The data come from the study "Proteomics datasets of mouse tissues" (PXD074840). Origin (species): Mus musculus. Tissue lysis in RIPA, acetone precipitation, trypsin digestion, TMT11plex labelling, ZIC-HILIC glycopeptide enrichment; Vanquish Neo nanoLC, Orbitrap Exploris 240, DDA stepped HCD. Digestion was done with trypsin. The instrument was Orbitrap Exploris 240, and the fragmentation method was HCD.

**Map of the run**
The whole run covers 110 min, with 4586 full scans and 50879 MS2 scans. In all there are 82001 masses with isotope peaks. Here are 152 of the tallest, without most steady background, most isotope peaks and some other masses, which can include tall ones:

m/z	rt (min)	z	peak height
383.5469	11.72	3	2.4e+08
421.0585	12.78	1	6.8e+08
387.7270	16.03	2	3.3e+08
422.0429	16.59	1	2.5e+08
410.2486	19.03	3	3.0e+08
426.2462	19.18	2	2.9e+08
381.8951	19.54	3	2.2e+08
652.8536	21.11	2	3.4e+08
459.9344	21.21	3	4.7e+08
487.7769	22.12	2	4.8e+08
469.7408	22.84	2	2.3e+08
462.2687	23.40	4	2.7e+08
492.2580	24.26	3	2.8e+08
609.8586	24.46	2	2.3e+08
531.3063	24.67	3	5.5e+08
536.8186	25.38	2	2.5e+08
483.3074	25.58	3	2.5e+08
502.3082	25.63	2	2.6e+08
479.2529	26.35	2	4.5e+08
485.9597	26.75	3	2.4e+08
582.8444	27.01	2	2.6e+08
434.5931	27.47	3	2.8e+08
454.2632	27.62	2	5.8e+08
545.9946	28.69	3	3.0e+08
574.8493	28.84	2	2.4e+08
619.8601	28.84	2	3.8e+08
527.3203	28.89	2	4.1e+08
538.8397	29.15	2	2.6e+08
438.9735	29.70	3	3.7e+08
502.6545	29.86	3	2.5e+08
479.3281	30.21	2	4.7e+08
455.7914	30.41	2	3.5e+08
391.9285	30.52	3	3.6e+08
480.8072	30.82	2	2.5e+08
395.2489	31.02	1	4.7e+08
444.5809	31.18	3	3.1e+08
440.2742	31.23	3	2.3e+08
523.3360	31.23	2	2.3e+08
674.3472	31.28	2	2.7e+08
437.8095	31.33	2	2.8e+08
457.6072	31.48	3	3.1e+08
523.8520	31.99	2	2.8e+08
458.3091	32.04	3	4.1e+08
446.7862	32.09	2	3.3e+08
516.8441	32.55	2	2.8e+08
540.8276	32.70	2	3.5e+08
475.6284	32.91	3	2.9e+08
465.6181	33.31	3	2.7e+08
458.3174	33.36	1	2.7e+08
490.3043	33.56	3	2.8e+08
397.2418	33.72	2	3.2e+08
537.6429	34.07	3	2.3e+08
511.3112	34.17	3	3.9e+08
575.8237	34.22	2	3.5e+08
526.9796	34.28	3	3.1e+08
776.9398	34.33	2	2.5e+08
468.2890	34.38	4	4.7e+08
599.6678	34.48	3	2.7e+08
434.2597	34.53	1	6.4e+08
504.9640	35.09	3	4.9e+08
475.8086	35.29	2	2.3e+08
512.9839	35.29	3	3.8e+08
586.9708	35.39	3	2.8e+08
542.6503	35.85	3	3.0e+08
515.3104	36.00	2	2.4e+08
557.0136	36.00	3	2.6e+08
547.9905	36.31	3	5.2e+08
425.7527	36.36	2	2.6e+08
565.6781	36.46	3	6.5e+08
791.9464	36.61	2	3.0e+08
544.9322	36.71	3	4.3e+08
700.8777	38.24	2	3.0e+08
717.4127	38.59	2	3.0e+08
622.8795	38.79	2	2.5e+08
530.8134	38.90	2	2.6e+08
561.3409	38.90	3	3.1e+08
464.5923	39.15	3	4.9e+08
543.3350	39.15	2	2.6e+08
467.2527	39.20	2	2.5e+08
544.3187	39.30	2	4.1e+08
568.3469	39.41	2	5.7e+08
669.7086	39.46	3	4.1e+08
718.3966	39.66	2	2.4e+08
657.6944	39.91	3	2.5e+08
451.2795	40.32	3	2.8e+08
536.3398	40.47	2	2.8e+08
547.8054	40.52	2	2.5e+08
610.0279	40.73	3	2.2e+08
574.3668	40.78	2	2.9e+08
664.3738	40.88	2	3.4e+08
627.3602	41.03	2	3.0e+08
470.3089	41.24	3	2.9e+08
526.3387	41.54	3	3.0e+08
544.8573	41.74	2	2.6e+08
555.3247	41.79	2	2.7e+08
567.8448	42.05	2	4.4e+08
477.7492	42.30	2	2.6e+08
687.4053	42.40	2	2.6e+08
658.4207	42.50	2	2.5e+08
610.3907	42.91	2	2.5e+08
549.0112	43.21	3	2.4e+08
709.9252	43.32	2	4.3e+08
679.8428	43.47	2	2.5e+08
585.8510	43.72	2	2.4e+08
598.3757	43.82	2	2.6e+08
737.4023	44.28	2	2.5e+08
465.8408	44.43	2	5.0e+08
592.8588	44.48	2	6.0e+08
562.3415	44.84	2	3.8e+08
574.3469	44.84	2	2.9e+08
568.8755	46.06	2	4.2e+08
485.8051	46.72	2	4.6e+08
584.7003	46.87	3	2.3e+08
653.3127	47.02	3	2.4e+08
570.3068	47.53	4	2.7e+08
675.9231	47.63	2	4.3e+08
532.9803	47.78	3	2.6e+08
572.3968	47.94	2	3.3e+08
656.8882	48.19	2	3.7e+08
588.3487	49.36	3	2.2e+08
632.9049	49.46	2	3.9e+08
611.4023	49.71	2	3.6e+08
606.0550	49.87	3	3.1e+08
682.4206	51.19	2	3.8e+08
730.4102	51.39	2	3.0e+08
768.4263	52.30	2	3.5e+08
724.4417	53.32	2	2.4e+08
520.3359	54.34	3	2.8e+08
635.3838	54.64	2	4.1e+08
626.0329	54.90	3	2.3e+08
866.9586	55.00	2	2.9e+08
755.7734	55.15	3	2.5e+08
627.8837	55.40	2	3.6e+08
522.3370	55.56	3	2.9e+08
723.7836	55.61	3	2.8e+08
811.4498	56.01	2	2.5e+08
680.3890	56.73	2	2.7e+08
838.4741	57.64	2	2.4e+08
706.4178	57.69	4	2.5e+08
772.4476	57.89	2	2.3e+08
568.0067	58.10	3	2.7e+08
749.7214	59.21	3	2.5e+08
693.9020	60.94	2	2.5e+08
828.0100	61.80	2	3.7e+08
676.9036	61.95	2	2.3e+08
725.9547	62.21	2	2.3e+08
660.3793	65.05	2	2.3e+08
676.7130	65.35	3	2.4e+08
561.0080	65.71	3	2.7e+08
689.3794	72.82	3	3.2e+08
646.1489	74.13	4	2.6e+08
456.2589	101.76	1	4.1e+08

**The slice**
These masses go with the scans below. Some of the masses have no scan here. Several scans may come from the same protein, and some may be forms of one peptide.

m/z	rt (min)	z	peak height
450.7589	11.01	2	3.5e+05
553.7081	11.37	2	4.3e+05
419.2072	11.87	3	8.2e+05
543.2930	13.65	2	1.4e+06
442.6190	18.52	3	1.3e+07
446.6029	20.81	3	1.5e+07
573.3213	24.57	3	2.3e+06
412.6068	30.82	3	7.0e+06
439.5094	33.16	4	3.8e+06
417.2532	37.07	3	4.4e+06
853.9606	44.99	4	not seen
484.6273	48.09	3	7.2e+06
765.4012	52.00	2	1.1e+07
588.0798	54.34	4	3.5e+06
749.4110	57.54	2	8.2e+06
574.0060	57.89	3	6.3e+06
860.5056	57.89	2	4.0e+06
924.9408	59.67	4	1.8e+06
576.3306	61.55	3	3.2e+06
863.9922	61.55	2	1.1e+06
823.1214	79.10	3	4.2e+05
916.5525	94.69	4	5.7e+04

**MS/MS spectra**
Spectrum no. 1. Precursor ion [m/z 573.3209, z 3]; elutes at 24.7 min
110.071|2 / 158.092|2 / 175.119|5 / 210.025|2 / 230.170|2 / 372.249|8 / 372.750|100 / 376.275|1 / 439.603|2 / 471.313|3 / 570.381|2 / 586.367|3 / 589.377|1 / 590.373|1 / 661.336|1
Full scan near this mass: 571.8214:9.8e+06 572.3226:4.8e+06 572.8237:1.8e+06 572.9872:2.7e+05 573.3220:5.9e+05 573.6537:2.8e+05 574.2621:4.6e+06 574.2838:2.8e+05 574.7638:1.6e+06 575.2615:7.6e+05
Rank 1: (+229.16)-EASVQSAPQGGTK(+229.16) [low]
Ion assignments:
376.275	y_1
230.170	whole tag

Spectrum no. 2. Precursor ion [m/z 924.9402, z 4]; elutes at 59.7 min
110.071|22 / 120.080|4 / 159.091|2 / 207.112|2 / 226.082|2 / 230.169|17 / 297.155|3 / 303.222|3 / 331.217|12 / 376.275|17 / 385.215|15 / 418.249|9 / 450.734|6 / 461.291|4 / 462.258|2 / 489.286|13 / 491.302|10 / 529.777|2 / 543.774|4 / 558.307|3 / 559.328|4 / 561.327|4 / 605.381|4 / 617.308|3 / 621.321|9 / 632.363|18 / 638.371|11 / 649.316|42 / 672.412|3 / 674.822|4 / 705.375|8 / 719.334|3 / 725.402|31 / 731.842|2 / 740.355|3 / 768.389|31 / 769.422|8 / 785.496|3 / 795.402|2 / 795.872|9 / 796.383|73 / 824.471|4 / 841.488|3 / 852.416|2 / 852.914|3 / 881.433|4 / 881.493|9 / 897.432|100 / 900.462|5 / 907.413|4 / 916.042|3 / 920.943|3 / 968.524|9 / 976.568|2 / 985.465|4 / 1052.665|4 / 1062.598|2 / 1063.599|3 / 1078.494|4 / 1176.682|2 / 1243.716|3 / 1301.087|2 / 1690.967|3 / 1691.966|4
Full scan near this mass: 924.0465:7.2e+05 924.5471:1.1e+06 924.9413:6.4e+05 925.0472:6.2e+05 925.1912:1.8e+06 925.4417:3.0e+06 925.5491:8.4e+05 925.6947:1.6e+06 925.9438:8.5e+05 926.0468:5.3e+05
Rank 1: (+229.16)-MTVAHMWFDNQIHEADTTENQSGVSFDK(+229.16) [very high]
Ion assignments:
376.275	y_1
491.302	y_2
638.371	y_3
725.402	y_4
824.471	y_5
881.493	y_6
968.524	y_7
462.258	b_2
561.327	b_3
632.363	b_4
769.422	b_5
385.215	b_5++
900.462	b_6
450.734	b_6++
543.774	b_7++
617.308	b_8++
674.822	b_9++
731.842	b_10++
795.872	b_11++
852.416	b_12++
920.943	b_13++
985.465	b_14++
1078.494	b_16++
719.334	b_16+++
1301.087	b_20++
110.071	immonium H
120.080	immonium F
159.091	immonium W
230.169	whole tag
852.914	b_12++ 13C

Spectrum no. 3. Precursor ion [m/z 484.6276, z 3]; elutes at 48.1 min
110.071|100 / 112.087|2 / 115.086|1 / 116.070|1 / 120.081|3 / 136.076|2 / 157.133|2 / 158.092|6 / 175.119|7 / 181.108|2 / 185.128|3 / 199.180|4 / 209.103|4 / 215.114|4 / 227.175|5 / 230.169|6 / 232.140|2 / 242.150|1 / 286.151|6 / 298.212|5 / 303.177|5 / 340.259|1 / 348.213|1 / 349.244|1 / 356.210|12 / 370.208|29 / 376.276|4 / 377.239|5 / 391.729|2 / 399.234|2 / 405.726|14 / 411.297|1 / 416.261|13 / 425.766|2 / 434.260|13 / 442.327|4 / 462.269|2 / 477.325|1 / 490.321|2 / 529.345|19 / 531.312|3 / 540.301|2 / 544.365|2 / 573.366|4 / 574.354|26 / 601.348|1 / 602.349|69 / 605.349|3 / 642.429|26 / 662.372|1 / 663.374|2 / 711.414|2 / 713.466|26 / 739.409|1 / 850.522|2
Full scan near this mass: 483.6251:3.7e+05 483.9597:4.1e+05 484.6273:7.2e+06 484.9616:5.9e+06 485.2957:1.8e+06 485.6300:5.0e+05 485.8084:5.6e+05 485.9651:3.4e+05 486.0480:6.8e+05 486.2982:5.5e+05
Rank 1: (+229.16)-FGPAHALIIAGR [very high]
Ion assignments:
175.119	y_1
232.140	y_2
303.177	y_3
416.261	y_4
529.345	y_5
642.429	y_6
713.466	y_7
850.522	y_8
425.766	y_8++
377.239	b_1
434.260	b_2
531.312	b_3
602.349	b_4
739.409	b_5
370.208	b_5++
405.726	b_6++
462.269	b_7++
158.092	y_1-NH3
215.114	y_2-NH3
286.151	y_3-NH3
399.234	y_4-NH3
349.244	a_1
574.354	a_4
711.414	a_5
157.133	internal AL-CO
181.108	internal AH-CO
185.128	internal AL
199.180	internal LI-CO
209.103	internal AH
227.175	internal LI
242.150	internal IAG
298.212	internal ALI
340.259	internal LII
411.297	internal ALII
110.071	immonium H
112.087	immonium R-NH3
120.081	immonium F
230.169	whole tag

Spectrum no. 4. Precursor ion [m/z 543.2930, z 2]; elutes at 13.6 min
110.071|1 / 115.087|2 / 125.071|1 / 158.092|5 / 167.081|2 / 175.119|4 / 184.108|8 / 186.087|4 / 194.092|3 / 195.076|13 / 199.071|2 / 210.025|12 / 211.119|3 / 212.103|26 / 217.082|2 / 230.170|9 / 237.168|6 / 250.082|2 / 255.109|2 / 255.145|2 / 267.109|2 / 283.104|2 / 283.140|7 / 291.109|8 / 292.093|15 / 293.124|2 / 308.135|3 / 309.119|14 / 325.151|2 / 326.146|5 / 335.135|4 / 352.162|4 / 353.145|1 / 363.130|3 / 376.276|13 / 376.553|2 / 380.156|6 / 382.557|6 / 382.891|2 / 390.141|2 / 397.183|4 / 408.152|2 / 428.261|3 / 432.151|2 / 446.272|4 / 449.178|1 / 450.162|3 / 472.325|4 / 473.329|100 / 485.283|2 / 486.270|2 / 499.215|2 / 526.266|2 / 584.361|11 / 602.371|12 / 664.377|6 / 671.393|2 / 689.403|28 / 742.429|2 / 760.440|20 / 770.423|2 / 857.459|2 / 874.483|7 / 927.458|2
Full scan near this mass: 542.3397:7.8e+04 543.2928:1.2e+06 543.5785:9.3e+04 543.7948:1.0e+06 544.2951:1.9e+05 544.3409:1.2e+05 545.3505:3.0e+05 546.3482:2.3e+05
Rank 1: NPNASEPK(+229.16) [very high]
Ion assignments:
376.276	y_1
473.329	y_2
602.371	y_3
689.403	y_4
760.440	y_5
874.483	y_6
486.270	y_7++
212.103	b_2
326.146	b_3
397.183	b_4
584.361	y_3-H2O
671.393	y_4-H2O
742.429	y_5-H2O
857.459	y_6-NH3
194.092	b_2-H2O
195.076	b_2-NH3
308.135	b_3-H2O
309.119	b_3-NH3
380.156	b_4-NH3
184.108	a_2
158.092	internal NA-CO
186.087	internal NA
199.071	internal SE-H2O
217.082	internal SE
283.140	internal PNA
499.215	internal PNASE
230.170	whole tag

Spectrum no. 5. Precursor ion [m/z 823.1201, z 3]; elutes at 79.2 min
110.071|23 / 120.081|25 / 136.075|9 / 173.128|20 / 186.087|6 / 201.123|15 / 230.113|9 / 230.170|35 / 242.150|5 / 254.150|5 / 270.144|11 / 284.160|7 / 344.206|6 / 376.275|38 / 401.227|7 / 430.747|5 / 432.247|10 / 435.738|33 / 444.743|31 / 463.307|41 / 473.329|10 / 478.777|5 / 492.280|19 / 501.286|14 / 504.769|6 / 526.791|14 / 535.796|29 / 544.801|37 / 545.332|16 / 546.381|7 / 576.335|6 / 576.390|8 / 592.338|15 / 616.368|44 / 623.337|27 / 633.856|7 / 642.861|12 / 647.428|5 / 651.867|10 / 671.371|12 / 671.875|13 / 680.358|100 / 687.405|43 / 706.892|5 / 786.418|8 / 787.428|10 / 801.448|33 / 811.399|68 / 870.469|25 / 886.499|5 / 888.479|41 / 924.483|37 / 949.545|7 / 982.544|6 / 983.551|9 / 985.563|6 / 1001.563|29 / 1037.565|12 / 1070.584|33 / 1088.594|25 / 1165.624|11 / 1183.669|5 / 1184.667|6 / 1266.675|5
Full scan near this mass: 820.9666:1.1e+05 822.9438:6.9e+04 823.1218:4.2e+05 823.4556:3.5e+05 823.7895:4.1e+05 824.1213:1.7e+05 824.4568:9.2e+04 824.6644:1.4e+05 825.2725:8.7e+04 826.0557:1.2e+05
Rank 1: (+229.16)-AMLAANSLSLTGALLMGC(+57.02)SK(+229.16) [very high]
Ion assignments:
376.275	y_1
463.307	y_2
623.337	y_3
680.358	y_4
811.399	y_5
924.483	y_6
1037.565	y_7
1165.624	y_9
1266.675	y_10
432.247	b_2
545.332	b_3
616.368	b_4
687.405	b_5
801.448	b_6
888.479	b_7
1001.563	b_8
1088.594	b_9
870.469	b_7-H2O
983.551	b_8-H2O
1070.584	b_9-H2O
1183.669	b_10-H2O
173.128	internal SL-CO
186.087	internal AN
201.123	internal SL
230.113	internal TGA
242.150	internal GAL
230.170	whole tag
1184.667	b_10-H2O 13C

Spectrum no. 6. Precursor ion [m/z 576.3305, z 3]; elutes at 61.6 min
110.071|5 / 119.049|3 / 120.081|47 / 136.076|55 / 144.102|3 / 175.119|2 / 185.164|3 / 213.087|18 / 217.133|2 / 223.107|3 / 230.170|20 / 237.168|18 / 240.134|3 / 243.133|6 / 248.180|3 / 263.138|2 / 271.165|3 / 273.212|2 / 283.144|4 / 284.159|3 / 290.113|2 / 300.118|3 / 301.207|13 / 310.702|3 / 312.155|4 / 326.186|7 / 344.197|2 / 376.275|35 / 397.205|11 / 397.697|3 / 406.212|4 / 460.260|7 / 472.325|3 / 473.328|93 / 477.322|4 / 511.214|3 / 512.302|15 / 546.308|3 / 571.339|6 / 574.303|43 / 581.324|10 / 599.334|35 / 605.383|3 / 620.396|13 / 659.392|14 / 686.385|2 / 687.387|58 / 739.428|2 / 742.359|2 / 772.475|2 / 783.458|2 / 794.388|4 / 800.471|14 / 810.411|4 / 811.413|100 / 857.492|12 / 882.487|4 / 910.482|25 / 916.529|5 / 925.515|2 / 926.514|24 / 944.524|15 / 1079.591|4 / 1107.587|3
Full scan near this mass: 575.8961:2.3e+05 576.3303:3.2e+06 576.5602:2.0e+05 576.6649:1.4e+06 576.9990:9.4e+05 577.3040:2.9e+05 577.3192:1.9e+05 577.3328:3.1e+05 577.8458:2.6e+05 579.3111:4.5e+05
Rank 1: (+229.16)-TENLLGSYFPK(+229.16) [very high]
Ion assignments:
376.275	y_1
473.328	y_2
237.168	y_2++
620.396	y_3
310.702	y_3++
783.458	y_4
460.260	b_2
574.303	b_3
687.387	b_4
800.471	b_5
857.492	b_6
944.524	b_7
1107.587	b_8
910.482	y_6-NH3
926.514	b_7-H2O
546.308	a_3
659.392	a_4
772.475	a_5
916.529	a_7
1079.591	a_8
120.081	immonium F
136.076	immonium Y
230.170	whole tag

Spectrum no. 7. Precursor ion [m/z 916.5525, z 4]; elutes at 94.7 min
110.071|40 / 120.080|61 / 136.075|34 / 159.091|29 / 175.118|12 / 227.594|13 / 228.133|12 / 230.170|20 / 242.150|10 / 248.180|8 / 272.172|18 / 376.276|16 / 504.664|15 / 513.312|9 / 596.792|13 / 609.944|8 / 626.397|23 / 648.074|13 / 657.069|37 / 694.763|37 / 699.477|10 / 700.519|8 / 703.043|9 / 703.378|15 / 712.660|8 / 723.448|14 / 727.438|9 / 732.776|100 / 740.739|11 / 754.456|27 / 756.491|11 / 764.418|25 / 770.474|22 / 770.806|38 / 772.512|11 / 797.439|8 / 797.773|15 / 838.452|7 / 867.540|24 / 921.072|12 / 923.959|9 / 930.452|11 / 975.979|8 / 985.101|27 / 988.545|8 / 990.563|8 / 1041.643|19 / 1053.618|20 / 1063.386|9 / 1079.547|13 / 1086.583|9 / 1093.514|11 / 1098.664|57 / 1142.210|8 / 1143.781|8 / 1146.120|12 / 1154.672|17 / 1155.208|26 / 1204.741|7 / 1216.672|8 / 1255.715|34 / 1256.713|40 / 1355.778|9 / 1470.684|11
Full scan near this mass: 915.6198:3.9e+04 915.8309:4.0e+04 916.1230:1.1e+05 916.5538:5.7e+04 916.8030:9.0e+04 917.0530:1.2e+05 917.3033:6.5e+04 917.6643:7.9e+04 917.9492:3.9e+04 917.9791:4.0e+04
Rank 1: (+229.16)-LK(+229.16)PEIK(+229.16)DVTEQLNLVTTWLQLQIPR [very high]
Ion assignments:
175.118	y_1
272.172	y_2
513.312	y_4
626.397	y_5
754.456	y_6
867.540	y_7
1053.618	y_8
1154.672	y_9
1255.715	y_10
700.519	b_2
756.491	b_7++
504.664	b_7+++
921.072	b_10++
985.101	b_11++
657.069	b_11+++
1041.643	b_12++
694.763	b_12+++
1098.664	b_13++
732.776	b_13+++
1155.208	b_14++
770.474	b_14+++
1204.741	b_15++
228.133	internal LN
242.150	internal QL
159.091	immonium W
230.170	whole tag
770.806	b_14+++ 13C
1256.713	y_10 13C

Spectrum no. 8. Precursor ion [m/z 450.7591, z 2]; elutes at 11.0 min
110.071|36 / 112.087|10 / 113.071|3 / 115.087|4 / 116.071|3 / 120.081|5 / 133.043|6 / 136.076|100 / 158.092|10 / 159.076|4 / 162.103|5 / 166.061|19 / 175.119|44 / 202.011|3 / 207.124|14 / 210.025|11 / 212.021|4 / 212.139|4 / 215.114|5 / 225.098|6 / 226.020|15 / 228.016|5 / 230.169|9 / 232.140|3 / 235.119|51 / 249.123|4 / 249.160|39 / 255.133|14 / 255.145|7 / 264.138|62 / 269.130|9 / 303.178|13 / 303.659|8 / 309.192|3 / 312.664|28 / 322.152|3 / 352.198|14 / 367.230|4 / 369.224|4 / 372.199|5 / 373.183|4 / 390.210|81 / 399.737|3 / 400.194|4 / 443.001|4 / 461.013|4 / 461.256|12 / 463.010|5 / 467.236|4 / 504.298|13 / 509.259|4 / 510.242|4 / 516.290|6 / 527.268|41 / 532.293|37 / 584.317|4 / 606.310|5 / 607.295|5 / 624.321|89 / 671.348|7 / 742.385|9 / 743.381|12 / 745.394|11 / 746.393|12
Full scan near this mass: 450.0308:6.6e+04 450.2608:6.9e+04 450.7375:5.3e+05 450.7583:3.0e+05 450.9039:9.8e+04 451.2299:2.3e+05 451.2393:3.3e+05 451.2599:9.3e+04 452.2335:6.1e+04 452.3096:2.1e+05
Rank 1: (+229.16)-SGSAPPR [high]
Ion assignments:
175.119	y_1
369.224	y_3
584.317	y_6
461.256	b_3
532.293	b_4
158.092	y_1-NH3
255.145	y_2-NH3
352.198	y_3-NH3
504.298	a_4
112.087	immonium R-NH3
230.169	whole tag

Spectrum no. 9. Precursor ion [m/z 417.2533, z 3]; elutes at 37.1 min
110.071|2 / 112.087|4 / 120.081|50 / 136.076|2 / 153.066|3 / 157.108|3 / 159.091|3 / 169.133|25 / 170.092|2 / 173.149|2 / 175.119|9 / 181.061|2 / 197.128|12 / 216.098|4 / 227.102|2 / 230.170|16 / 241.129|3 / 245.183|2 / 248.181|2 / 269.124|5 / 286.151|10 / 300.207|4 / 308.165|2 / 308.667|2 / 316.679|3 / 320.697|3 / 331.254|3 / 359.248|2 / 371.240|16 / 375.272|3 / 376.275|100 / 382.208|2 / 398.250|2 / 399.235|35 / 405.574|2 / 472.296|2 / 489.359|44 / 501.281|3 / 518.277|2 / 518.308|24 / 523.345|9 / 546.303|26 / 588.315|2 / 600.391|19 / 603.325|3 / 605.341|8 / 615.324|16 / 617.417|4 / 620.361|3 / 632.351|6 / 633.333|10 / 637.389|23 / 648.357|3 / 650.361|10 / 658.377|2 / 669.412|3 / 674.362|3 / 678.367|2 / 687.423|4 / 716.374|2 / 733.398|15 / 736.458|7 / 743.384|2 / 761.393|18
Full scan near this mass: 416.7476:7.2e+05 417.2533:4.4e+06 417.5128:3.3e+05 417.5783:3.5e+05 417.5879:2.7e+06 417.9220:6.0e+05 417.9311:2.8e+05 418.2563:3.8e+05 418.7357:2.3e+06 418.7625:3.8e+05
Rank 1: none found

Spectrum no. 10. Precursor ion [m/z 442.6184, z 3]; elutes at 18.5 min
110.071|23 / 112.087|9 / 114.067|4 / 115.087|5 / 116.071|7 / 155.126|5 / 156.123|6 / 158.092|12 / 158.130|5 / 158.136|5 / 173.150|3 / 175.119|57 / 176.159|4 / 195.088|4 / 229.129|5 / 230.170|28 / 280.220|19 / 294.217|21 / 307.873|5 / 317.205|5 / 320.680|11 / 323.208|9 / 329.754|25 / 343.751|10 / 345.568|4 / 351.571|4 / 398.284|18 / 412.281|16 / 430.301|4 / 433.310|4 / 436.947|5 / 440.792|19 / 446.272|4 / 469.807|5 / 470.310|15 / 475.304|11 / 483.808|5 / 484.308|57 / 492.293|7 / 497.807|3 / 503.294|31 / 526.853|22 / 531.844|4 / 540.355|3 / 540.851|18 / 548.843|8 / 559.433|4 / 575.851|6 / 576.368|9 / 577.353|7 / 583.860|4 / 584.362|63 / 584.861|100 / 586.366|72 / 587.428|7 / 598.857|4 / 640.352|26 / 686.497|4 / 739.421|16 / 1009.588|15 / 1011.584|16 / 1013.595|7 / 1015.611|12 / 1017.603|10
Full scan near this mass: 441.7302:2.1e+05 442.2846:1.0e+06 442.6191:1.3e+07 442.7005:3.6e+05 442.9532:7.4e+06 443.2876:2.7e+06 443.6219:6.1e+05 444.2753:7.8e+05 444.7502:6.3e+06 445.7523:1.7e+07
Rank 1: unidentified

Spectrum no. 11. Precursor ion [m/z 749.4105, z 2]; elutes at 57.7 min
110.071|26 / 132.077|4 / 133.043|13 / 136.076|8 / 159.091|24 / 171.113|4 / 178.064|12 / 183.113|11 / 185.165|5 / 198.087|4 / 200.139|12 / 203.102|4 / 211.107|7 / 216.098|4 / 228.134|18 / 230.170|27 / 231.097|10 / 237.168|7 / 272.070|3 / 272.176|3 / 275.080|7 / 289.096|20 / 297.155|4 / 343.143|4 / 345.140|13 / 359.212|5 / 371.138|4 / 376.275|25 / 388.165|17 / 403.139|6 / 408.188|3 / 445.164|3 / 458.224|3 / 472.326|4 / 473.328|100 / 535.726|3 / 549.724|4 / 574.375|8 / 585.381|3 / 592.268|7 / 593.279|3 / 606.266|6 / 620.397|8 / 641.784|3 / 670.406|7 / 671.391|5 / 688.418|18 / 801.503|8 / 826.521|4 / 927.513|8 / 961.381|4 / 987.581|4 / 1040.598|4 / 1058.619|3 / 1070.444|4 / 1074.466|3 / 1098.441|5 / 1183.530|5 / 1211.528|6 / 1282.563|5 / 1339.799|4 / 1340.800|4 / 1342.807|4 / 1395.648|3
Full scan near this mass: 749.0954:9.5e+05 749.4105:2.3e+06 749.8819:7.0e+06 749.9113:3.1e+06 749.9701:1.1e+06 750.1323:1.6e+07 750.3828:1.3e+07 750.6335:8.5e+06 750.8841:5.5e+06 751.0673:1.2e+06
Compared with scan 6, this peptide measures about 229.16 Da lighter. Recurring here: that scan's y_1, y_2 and y_3. Shifted by that mass: that scan's b_2 to 231.097, b_3 to 345.140, b_4 to 458.224.
Rank 1: TENLLGSYFPK(+229.16) [very high]
Ion assignments:
376.275	y_1
473.328	y_2
620.397	y_3
927.513	y_6
1040.598	y_7
231.097	b_2
345.140	b_3
458.224	b_4
203.102	a_2
136.076	immonium Y
230.170	whole tag

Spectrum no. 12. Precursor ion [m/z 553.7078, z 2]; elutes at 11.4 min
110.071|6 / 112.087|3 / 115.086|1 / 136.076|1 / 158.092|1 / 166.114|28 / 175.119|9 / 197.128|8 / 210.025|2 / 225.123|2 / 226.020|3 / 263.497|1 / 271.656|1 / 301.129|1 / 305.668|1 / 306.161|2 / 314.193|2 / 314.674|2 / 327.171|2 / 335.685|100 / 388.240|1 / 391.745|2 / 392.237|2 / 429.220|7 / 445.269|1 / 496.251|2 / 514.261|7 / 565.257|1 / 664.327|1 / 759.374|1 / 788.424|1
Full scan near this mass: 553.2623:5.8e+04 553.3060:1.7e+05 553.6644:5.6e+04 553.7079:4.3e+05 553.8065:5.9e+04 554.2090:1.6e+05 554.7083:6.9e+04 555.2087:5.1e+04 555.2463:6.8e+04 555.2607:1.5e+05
Rank 1: none found

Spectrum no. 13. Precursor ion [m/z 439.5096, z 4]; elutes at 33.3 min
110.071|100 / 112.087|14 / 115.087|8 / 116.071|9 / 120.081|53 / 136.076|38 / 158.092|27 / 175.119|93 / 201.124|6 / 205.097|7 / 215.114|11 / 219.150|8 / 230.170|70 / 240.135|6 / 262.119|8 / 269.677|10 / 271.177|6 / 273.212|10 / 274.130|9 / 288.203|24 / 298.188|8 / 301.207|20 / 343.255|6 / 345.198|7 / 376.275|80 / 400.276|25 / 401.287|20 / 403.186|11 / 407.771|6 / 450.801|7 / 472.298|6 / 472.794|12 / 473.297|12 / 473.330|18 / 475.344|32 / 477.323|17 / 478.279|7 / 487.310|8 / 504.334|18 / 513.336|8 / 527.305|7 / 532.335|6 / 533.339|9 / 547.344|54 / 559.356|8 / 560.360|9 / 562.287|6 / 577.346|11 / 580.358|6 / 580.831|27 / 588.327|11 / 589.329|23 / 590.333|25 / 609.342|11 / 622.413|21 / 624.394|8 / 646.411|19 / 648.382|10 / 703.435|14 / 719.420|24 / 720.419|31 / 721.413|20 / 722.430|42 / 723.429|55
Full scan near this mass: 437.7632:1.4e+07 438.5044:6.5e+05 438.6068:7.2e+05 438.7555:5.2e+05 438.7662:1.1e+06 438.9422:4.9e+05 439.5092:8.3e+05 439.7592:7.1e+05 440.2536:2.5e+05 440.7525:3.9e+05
Rank 1: (+229.16)-IEK(+229.16)DTDGHLIR [very high]
Ion assignments:
175.119	y_1
288.203	y_2
401.287	y_3
269.677	y_4++
298.188	y_5++
343.255	b_1
472.298	b_2
472.794	b_4++
580.831	b_6++
609.342	b_7++
158.092	y_1-NH3
271.177	y_2-NH3
110.071	immonium H
112.087	immonium R-NH3
230.170	whole tag
473.297	b_4++ 13C

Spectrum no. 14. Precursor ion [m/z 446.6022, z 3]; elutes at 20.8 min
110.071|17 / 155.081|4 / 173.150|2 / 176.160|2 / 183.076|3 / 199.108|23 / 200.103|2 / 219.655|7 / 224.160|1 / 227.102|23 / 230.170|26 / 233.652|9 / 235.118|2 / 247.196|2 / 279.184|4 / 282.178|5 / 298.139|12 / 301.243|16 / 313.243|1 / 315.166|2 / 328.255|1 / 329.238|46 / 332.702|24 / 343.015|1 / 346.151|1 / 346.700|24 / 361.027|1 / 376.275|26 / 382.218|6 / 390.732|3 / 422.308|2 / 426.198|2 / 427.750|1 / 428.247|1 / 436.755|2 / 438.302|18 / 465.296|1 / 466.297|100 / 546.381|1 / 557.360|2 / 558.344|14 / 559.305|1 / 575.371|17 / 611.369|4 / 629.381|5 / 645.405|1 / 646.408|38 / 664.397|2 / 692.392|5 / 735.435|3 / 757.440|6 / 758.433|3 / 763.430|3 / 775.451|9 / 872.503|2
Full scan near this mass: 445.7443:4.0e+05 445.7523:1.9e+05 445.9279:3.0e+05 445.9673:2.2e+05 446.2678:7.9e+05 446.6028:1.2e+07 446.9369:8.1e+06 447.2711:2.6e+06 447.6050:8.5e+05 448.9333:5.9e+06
Rank 1: (+229.16)-VHPEAQAK(+229.16) [very high]
Ion assignments:
376.275	y_1
224.160	y_2++
575.371	y_3
646.408	y_4
775.451	y_5
872.503	y_6
436.755	y_6++
329.238	b_1
466.297	b_2
233.652	b_2++
282.178	b_3++
692.392	b_4
346.700	b_4++
763.430	b_5
382.218	b_5++
557.360	y_3-H2O
558.344	y_3-NH3
629.381	y_4-NH3
757.440	y_5-H2O
427.750	y_6-H2O++
428.247	y_6-NH3++
301.243	a_1
438.302	a_2
664.397	a_4
735.435	a_5
199.108	internal PE-CO
200.103	internal AQ
227.102	internal PE
235.118	internal HP
298.139	internal PEA
426.198	internal PEAQ
110.071	immonium H
230.170	whole tag

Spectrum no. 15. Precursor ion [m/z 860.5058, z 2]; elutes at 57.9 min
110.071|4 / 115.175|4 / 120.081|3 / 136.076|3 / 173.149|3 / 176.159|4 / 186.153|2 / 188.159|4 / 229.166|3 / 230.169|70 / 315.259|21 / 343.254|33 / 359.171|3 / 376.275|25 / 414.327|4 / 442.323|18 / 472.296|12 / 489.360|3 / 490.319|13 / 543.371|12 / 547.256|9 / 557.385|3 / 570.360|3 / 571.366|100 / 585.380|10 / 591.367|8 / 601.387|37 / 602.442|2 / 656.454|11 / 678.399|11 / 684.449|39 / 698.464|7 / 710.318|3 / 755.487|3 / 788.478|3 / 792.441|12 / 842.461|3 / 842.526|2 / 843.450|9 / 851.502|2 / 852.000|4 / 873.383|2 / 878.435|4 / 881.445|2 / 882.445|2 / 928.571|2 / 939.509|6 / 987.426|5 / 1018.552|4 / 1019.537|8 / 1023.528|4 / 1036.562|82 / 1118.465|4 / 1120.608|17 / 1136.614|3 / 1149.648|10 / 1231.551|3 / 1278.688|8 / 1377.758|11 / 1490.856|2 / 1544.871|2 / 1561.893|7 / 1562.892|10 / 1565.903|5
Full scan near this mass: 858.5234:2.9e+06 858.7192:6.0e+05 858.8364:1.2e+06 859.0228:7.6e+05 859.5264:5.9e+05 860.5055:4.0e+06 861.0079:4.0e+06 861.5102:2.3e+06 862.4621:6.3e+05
Rank 1: (+229.16)-IVEIPFNSTNK(+229.16) [very high]
Ion assignments:
376.275	y_1
490.319	y_2
591.367	y_3
678.399	y_4
792.441	y_5
939.509	y_6
1036.562	y_7
1149.648	y_8
1278.688	y_9
1377.758	y_10
343.254	b_1
442.323	b_2
571.366	b_3
684.449	b_4
928.571	b_6
1018.552	y_7-H2O
1019.537	y_7-NH3
315.259	a_1
414.327	a_2
543.371	a_3
656.454	a_4
851.502	parent-H2O++
852.000	parent-NH3++
359.171	internal PFN
120.081	immonium F
230.169	whole tag

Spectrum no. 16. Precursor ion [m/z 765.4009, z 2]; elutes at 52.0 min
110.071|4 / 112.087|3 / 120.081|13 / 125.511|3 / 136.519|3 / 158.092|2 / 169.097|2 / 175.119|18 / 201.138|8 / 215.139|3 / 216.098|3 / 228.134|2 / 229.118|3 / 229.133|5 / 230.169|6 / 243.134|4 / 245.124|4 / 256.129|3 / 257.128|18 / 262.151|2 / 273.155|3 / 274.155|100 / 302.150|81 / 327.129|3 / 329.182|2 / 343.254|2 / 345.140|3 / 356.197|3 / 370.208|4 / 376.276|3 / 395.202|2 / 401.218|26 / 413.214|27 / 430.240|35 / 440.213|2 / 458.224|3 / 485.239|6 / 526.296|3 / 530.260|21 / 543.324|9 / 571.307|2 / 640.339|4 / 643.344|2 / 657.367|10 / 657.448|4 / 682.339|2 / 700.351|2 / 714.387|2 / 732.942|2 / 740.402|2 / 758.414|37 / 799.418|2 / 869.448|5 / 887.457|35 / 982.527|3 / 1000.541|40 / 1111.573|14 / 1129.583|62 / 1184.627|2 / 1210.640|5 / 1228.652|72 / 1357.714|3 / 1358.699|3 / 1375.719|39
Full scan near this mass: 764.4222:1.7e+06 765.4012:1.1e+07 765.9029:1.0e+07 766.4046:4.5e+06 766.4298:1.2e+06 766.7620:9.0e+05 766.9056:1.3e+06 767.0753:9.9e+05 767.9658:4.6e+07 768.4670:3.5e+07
Rank 1: unidentified

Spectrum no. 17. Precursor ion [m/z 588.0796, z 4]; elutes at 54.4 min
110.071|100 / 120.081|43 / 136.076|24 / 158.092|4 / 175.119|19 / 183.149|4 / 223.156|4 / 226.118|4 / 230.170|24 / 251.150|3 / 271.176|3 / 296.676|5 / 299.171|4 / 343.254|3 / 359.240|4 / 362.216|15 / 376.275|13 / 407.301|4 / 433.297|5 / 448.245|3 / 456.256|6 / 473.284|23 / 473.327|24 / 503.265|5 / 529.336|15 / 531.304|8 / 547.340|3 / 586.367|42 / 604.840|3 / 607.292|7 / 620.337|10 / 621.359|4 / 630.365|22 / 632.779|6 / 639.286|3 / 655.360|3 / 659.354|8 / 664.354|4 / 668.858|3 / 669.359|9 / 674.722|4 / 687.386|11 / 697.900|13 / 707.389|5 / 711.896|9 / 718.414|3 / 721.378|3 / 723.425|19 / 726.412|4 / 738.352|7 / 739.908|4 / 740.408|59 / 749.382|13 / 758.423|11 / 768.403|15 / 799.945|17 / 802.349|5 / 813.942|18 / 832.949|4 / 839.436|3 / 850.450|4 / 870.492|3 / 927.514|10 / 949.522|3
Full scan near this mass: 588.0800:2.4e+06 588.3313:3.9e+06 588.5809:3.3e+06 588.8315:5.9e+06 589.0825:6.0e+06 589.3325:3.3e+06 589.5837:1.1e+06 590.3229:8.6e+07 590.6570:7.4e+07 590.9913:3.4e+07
Rank 1: (+229.16)-LLK(+229.16)EDDSYGFHLNAIR [very high]
Ion assignments:
175.119	y_1
359.240	y_3
473.284	y_4
586.367	y_5
723.425	y_6
362.216	y_6++
870.492	y_7
927.514	y_8
343.254	b_1
407.301	b_3++
529.336	b_5++
630.365	b_7++
711.896	b_8++
740.408	b_9++
813.942	b_10++
664.354	b_13+++
158.092	y_1-NH3
271.176	y_2-NH3
456.256	y_4-NH3
621.359	b_7-H2O++
223.156	internal HL-CO
251.150	internal HL
299.171	internal LNA
110.071	immonium H
120.081	immonium F
136.076	immonium Y
230.170	whole tag

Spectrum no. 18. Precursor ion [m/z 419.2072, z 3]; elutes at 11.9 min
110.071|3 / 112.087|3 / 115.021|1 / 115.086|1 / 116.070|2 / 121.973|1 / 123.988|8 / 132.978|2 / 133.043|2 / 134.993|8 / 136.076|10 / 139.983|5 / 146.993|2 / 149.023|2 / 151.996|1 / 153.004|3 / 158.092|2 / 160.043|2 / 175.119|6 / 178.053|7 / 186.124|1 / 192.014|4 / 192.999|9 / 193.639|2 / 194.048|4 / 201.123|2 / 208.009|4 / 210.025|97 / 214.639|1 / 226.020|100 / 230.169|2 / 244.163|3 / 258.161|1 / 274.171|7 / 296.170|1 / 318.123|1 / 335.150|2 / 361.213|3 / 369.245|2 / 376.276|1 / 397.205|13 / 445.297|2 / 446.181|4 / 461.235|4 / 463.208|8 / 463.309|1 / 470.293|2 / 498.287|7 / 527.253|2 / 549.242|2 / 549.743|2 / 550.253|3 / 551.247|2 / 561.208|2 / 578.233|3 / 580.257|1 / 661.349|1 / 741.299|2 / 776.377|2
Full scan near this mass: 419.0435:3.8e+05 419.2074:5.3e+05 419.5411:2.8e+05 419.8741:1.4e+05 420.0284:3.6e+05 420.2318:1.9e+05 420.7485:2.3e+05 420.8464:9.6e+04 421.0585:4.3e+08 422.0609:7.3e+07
Rank 1: (+229.16)-REYDQC(+57.02)R [very high]
Ion assignments:
175.119	y_1
335.150	y_2
463.208	y_3
578.233	y_4
741.299	y_5
193.639	b_1++
258.161	b_2++
397.205	b_4++
461.235	b_5++
158.092	y_1-NH3
318.123	y_2-NH3
446.181	y_3-NH3
561.208	y_4-NH3
498.287	b_2-NH3
661.349	b_3-NH3
776.377	b_4-NH3
112.087	immonium R-NH3
133.043	immonium C(cam)
136.076	immonium Y
230.169	whole tag

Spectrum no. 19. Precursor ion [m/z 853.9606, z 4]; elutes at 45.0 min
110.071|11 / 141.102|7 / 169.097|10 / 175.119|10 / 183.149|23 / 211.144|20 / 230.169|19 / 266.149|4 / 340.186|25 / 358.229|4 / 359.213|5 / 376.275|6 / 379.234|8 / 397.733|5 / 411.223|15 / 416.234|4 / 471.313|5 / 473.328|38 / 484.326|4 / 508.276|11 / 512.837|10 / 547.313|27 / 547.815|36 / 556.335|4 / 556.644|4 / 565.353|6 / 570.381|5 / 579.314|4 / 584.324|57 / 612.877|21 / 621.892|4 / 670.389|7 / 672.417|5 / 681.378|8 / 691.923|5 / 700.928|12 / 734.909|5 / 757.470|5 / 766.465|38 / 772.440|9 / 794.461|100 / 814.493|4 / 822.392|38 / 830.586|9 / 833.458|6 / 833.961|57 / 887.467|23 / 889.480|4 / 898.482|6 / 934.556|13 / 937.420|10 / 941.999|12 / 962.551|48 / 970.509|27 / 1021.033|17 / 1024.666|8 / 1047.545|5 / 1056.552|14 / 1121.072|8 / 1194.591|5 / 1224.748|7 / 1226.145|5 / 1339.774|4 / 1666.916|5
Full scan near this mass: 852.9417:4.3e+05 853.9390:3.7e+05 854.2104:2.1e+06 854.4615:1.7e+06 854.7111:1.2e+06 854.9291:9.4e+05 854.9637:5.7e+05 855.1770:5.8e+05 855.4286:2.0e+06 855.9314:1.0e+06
Rank 1: (+229.16)-EGPAPIPAPLEATGSEPTEDAEGHK(+229.16)PK(+229.16) [very high]
Ion assignments:
376.275	y_1
473.328	y_2
830.586	y_3
484.326	y_4++
1024.666	y_5
512.837	y_5++
1224.748	y_7
612.877	y_7++
1339.774	y_8
670.389	y_8++
734.909	y_9++
1666.916	y_11
833.961	y_11++
898.482	y_12++
941.999	y_13++
970.509	y_14++
1021.033	y_15++
1056.552	y_16++
1121.072	y_17++
1226.145	y_19++
359.213	b_1
416.234	b_2
584.324	b_4
681.378	b_5
794.461	b_6
962.551	b_8
889.480	y_12-H2O++
1047.545	y_16-H2O++
766.465	a_6
934.556	a_8
141.102	internal PA-CO
169.097	internal PA
183.149	internal PI-CO
211.144	internal PI
266.149	internal PAP
340.186	internal PLE
379.234	internal PAPI
411.223	internal APLE
508.276	internal PAPLE
579.314	internal PAPLEA
110.071	immonium H
230.169	whole tag

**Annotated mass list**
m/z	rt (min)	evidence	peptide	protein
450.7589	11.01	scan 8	(+229.16)-SGSAPPR	Slc2a2
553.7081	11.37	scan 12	unknown	-
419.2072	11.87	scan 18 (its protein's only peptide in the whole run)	(+229.16)-REYDQC(+57.02)R	Ubxn1 (rests on one peptide)
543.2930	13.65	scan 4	NPNASEPK(+229.16)	Atp1a1
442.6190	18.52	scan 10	unknown	-
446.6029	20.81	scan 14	(+229.16)-VHPEAQAK(+229.16)	Psme1
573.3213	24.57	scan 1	(+229.16)-EASVQSAPQGGTK(+229.16) (uncertain)	Slc67a1, if the peptide is right
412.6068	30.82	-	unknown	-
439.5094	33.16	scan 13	(+229.16)-IEK(+229.16)DTDGHLIR	Pdzk1
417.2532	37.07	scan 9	unknown	-
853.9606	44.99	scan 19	(+229.16)-EGPAPIPAPLEATGSEPTEDAEGHK(+229.16)PK(+229.16)	Pdzk1
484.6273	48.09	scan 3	(+229.16)-FGPAHALIIAGR	Slc2a2
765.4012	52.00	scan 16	unknown	-
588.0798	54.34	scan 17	(+229.16)-LLK(+229.16)EDDSYGFHLNAIR	Pdzk1
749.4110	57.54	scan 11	TENLLGSYFPK(+229.16)	Psme1
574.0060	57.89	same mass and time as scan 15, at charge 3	(+229.16)-IVEIPFNSTNK(+229.16)	Atp1a1
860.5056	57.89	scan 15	(+229.16)-IVEIPFNSTNK(+229.16)	Atp1a1
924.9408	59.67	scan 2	(+229.16)-MTVAHMWFDNQIHEADTTENQSGVSFDK(+229.16)	Atp1a1
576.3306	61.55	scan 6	(+229.16)-TENLLGSYFPK(+229.16)	Psme1
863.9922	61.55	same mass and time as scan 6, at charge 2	(+229.16)-TENLLGSYFPK(+229.16)	Psme1
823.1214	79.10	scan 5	(+229.16)-AMLAANSLSLTGALLMGC(+57.02)SK(+229.16)	Slc2a2
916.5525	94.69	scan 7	(+229.16)-LK(+229.16)PEIK(+229.16)DVTEQLNLVTTWLQLQIPR	Psme1

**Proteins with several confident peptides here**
- Scans 2, 4 and 15: 3 peptides of Sodium/potassium-transporting ATPase subunit alpha-1 (Atp1a1, Q8VDN2). These scans cover residues 386-413, 477-487 and 495-502 of its 1023 residues.
- Scans 3, 5 and 8: 3 peptides of Solute carrier family 2, facilitated glucose transporter member 2 (Slc2a2, P14246). These scans cover residues 126-157 and 502-508 of its 523 residues.
- Scans 6, 7, 11 and 14: 3 peptides of Proteasome activator complex subunit 1 (Psme1, P97371). These scans cover residues 6-13, 25-35 and 117-141 of its 249 residues.
- Scans 13, 17 and 19: 3 peptides of Na(+)/H(+) exchange regulatory cofactor NHE-RF3 (Pdzk1, Q9JIL4). These scans cover residues 26-36, 351-377 and 381-396 of its 519 residues.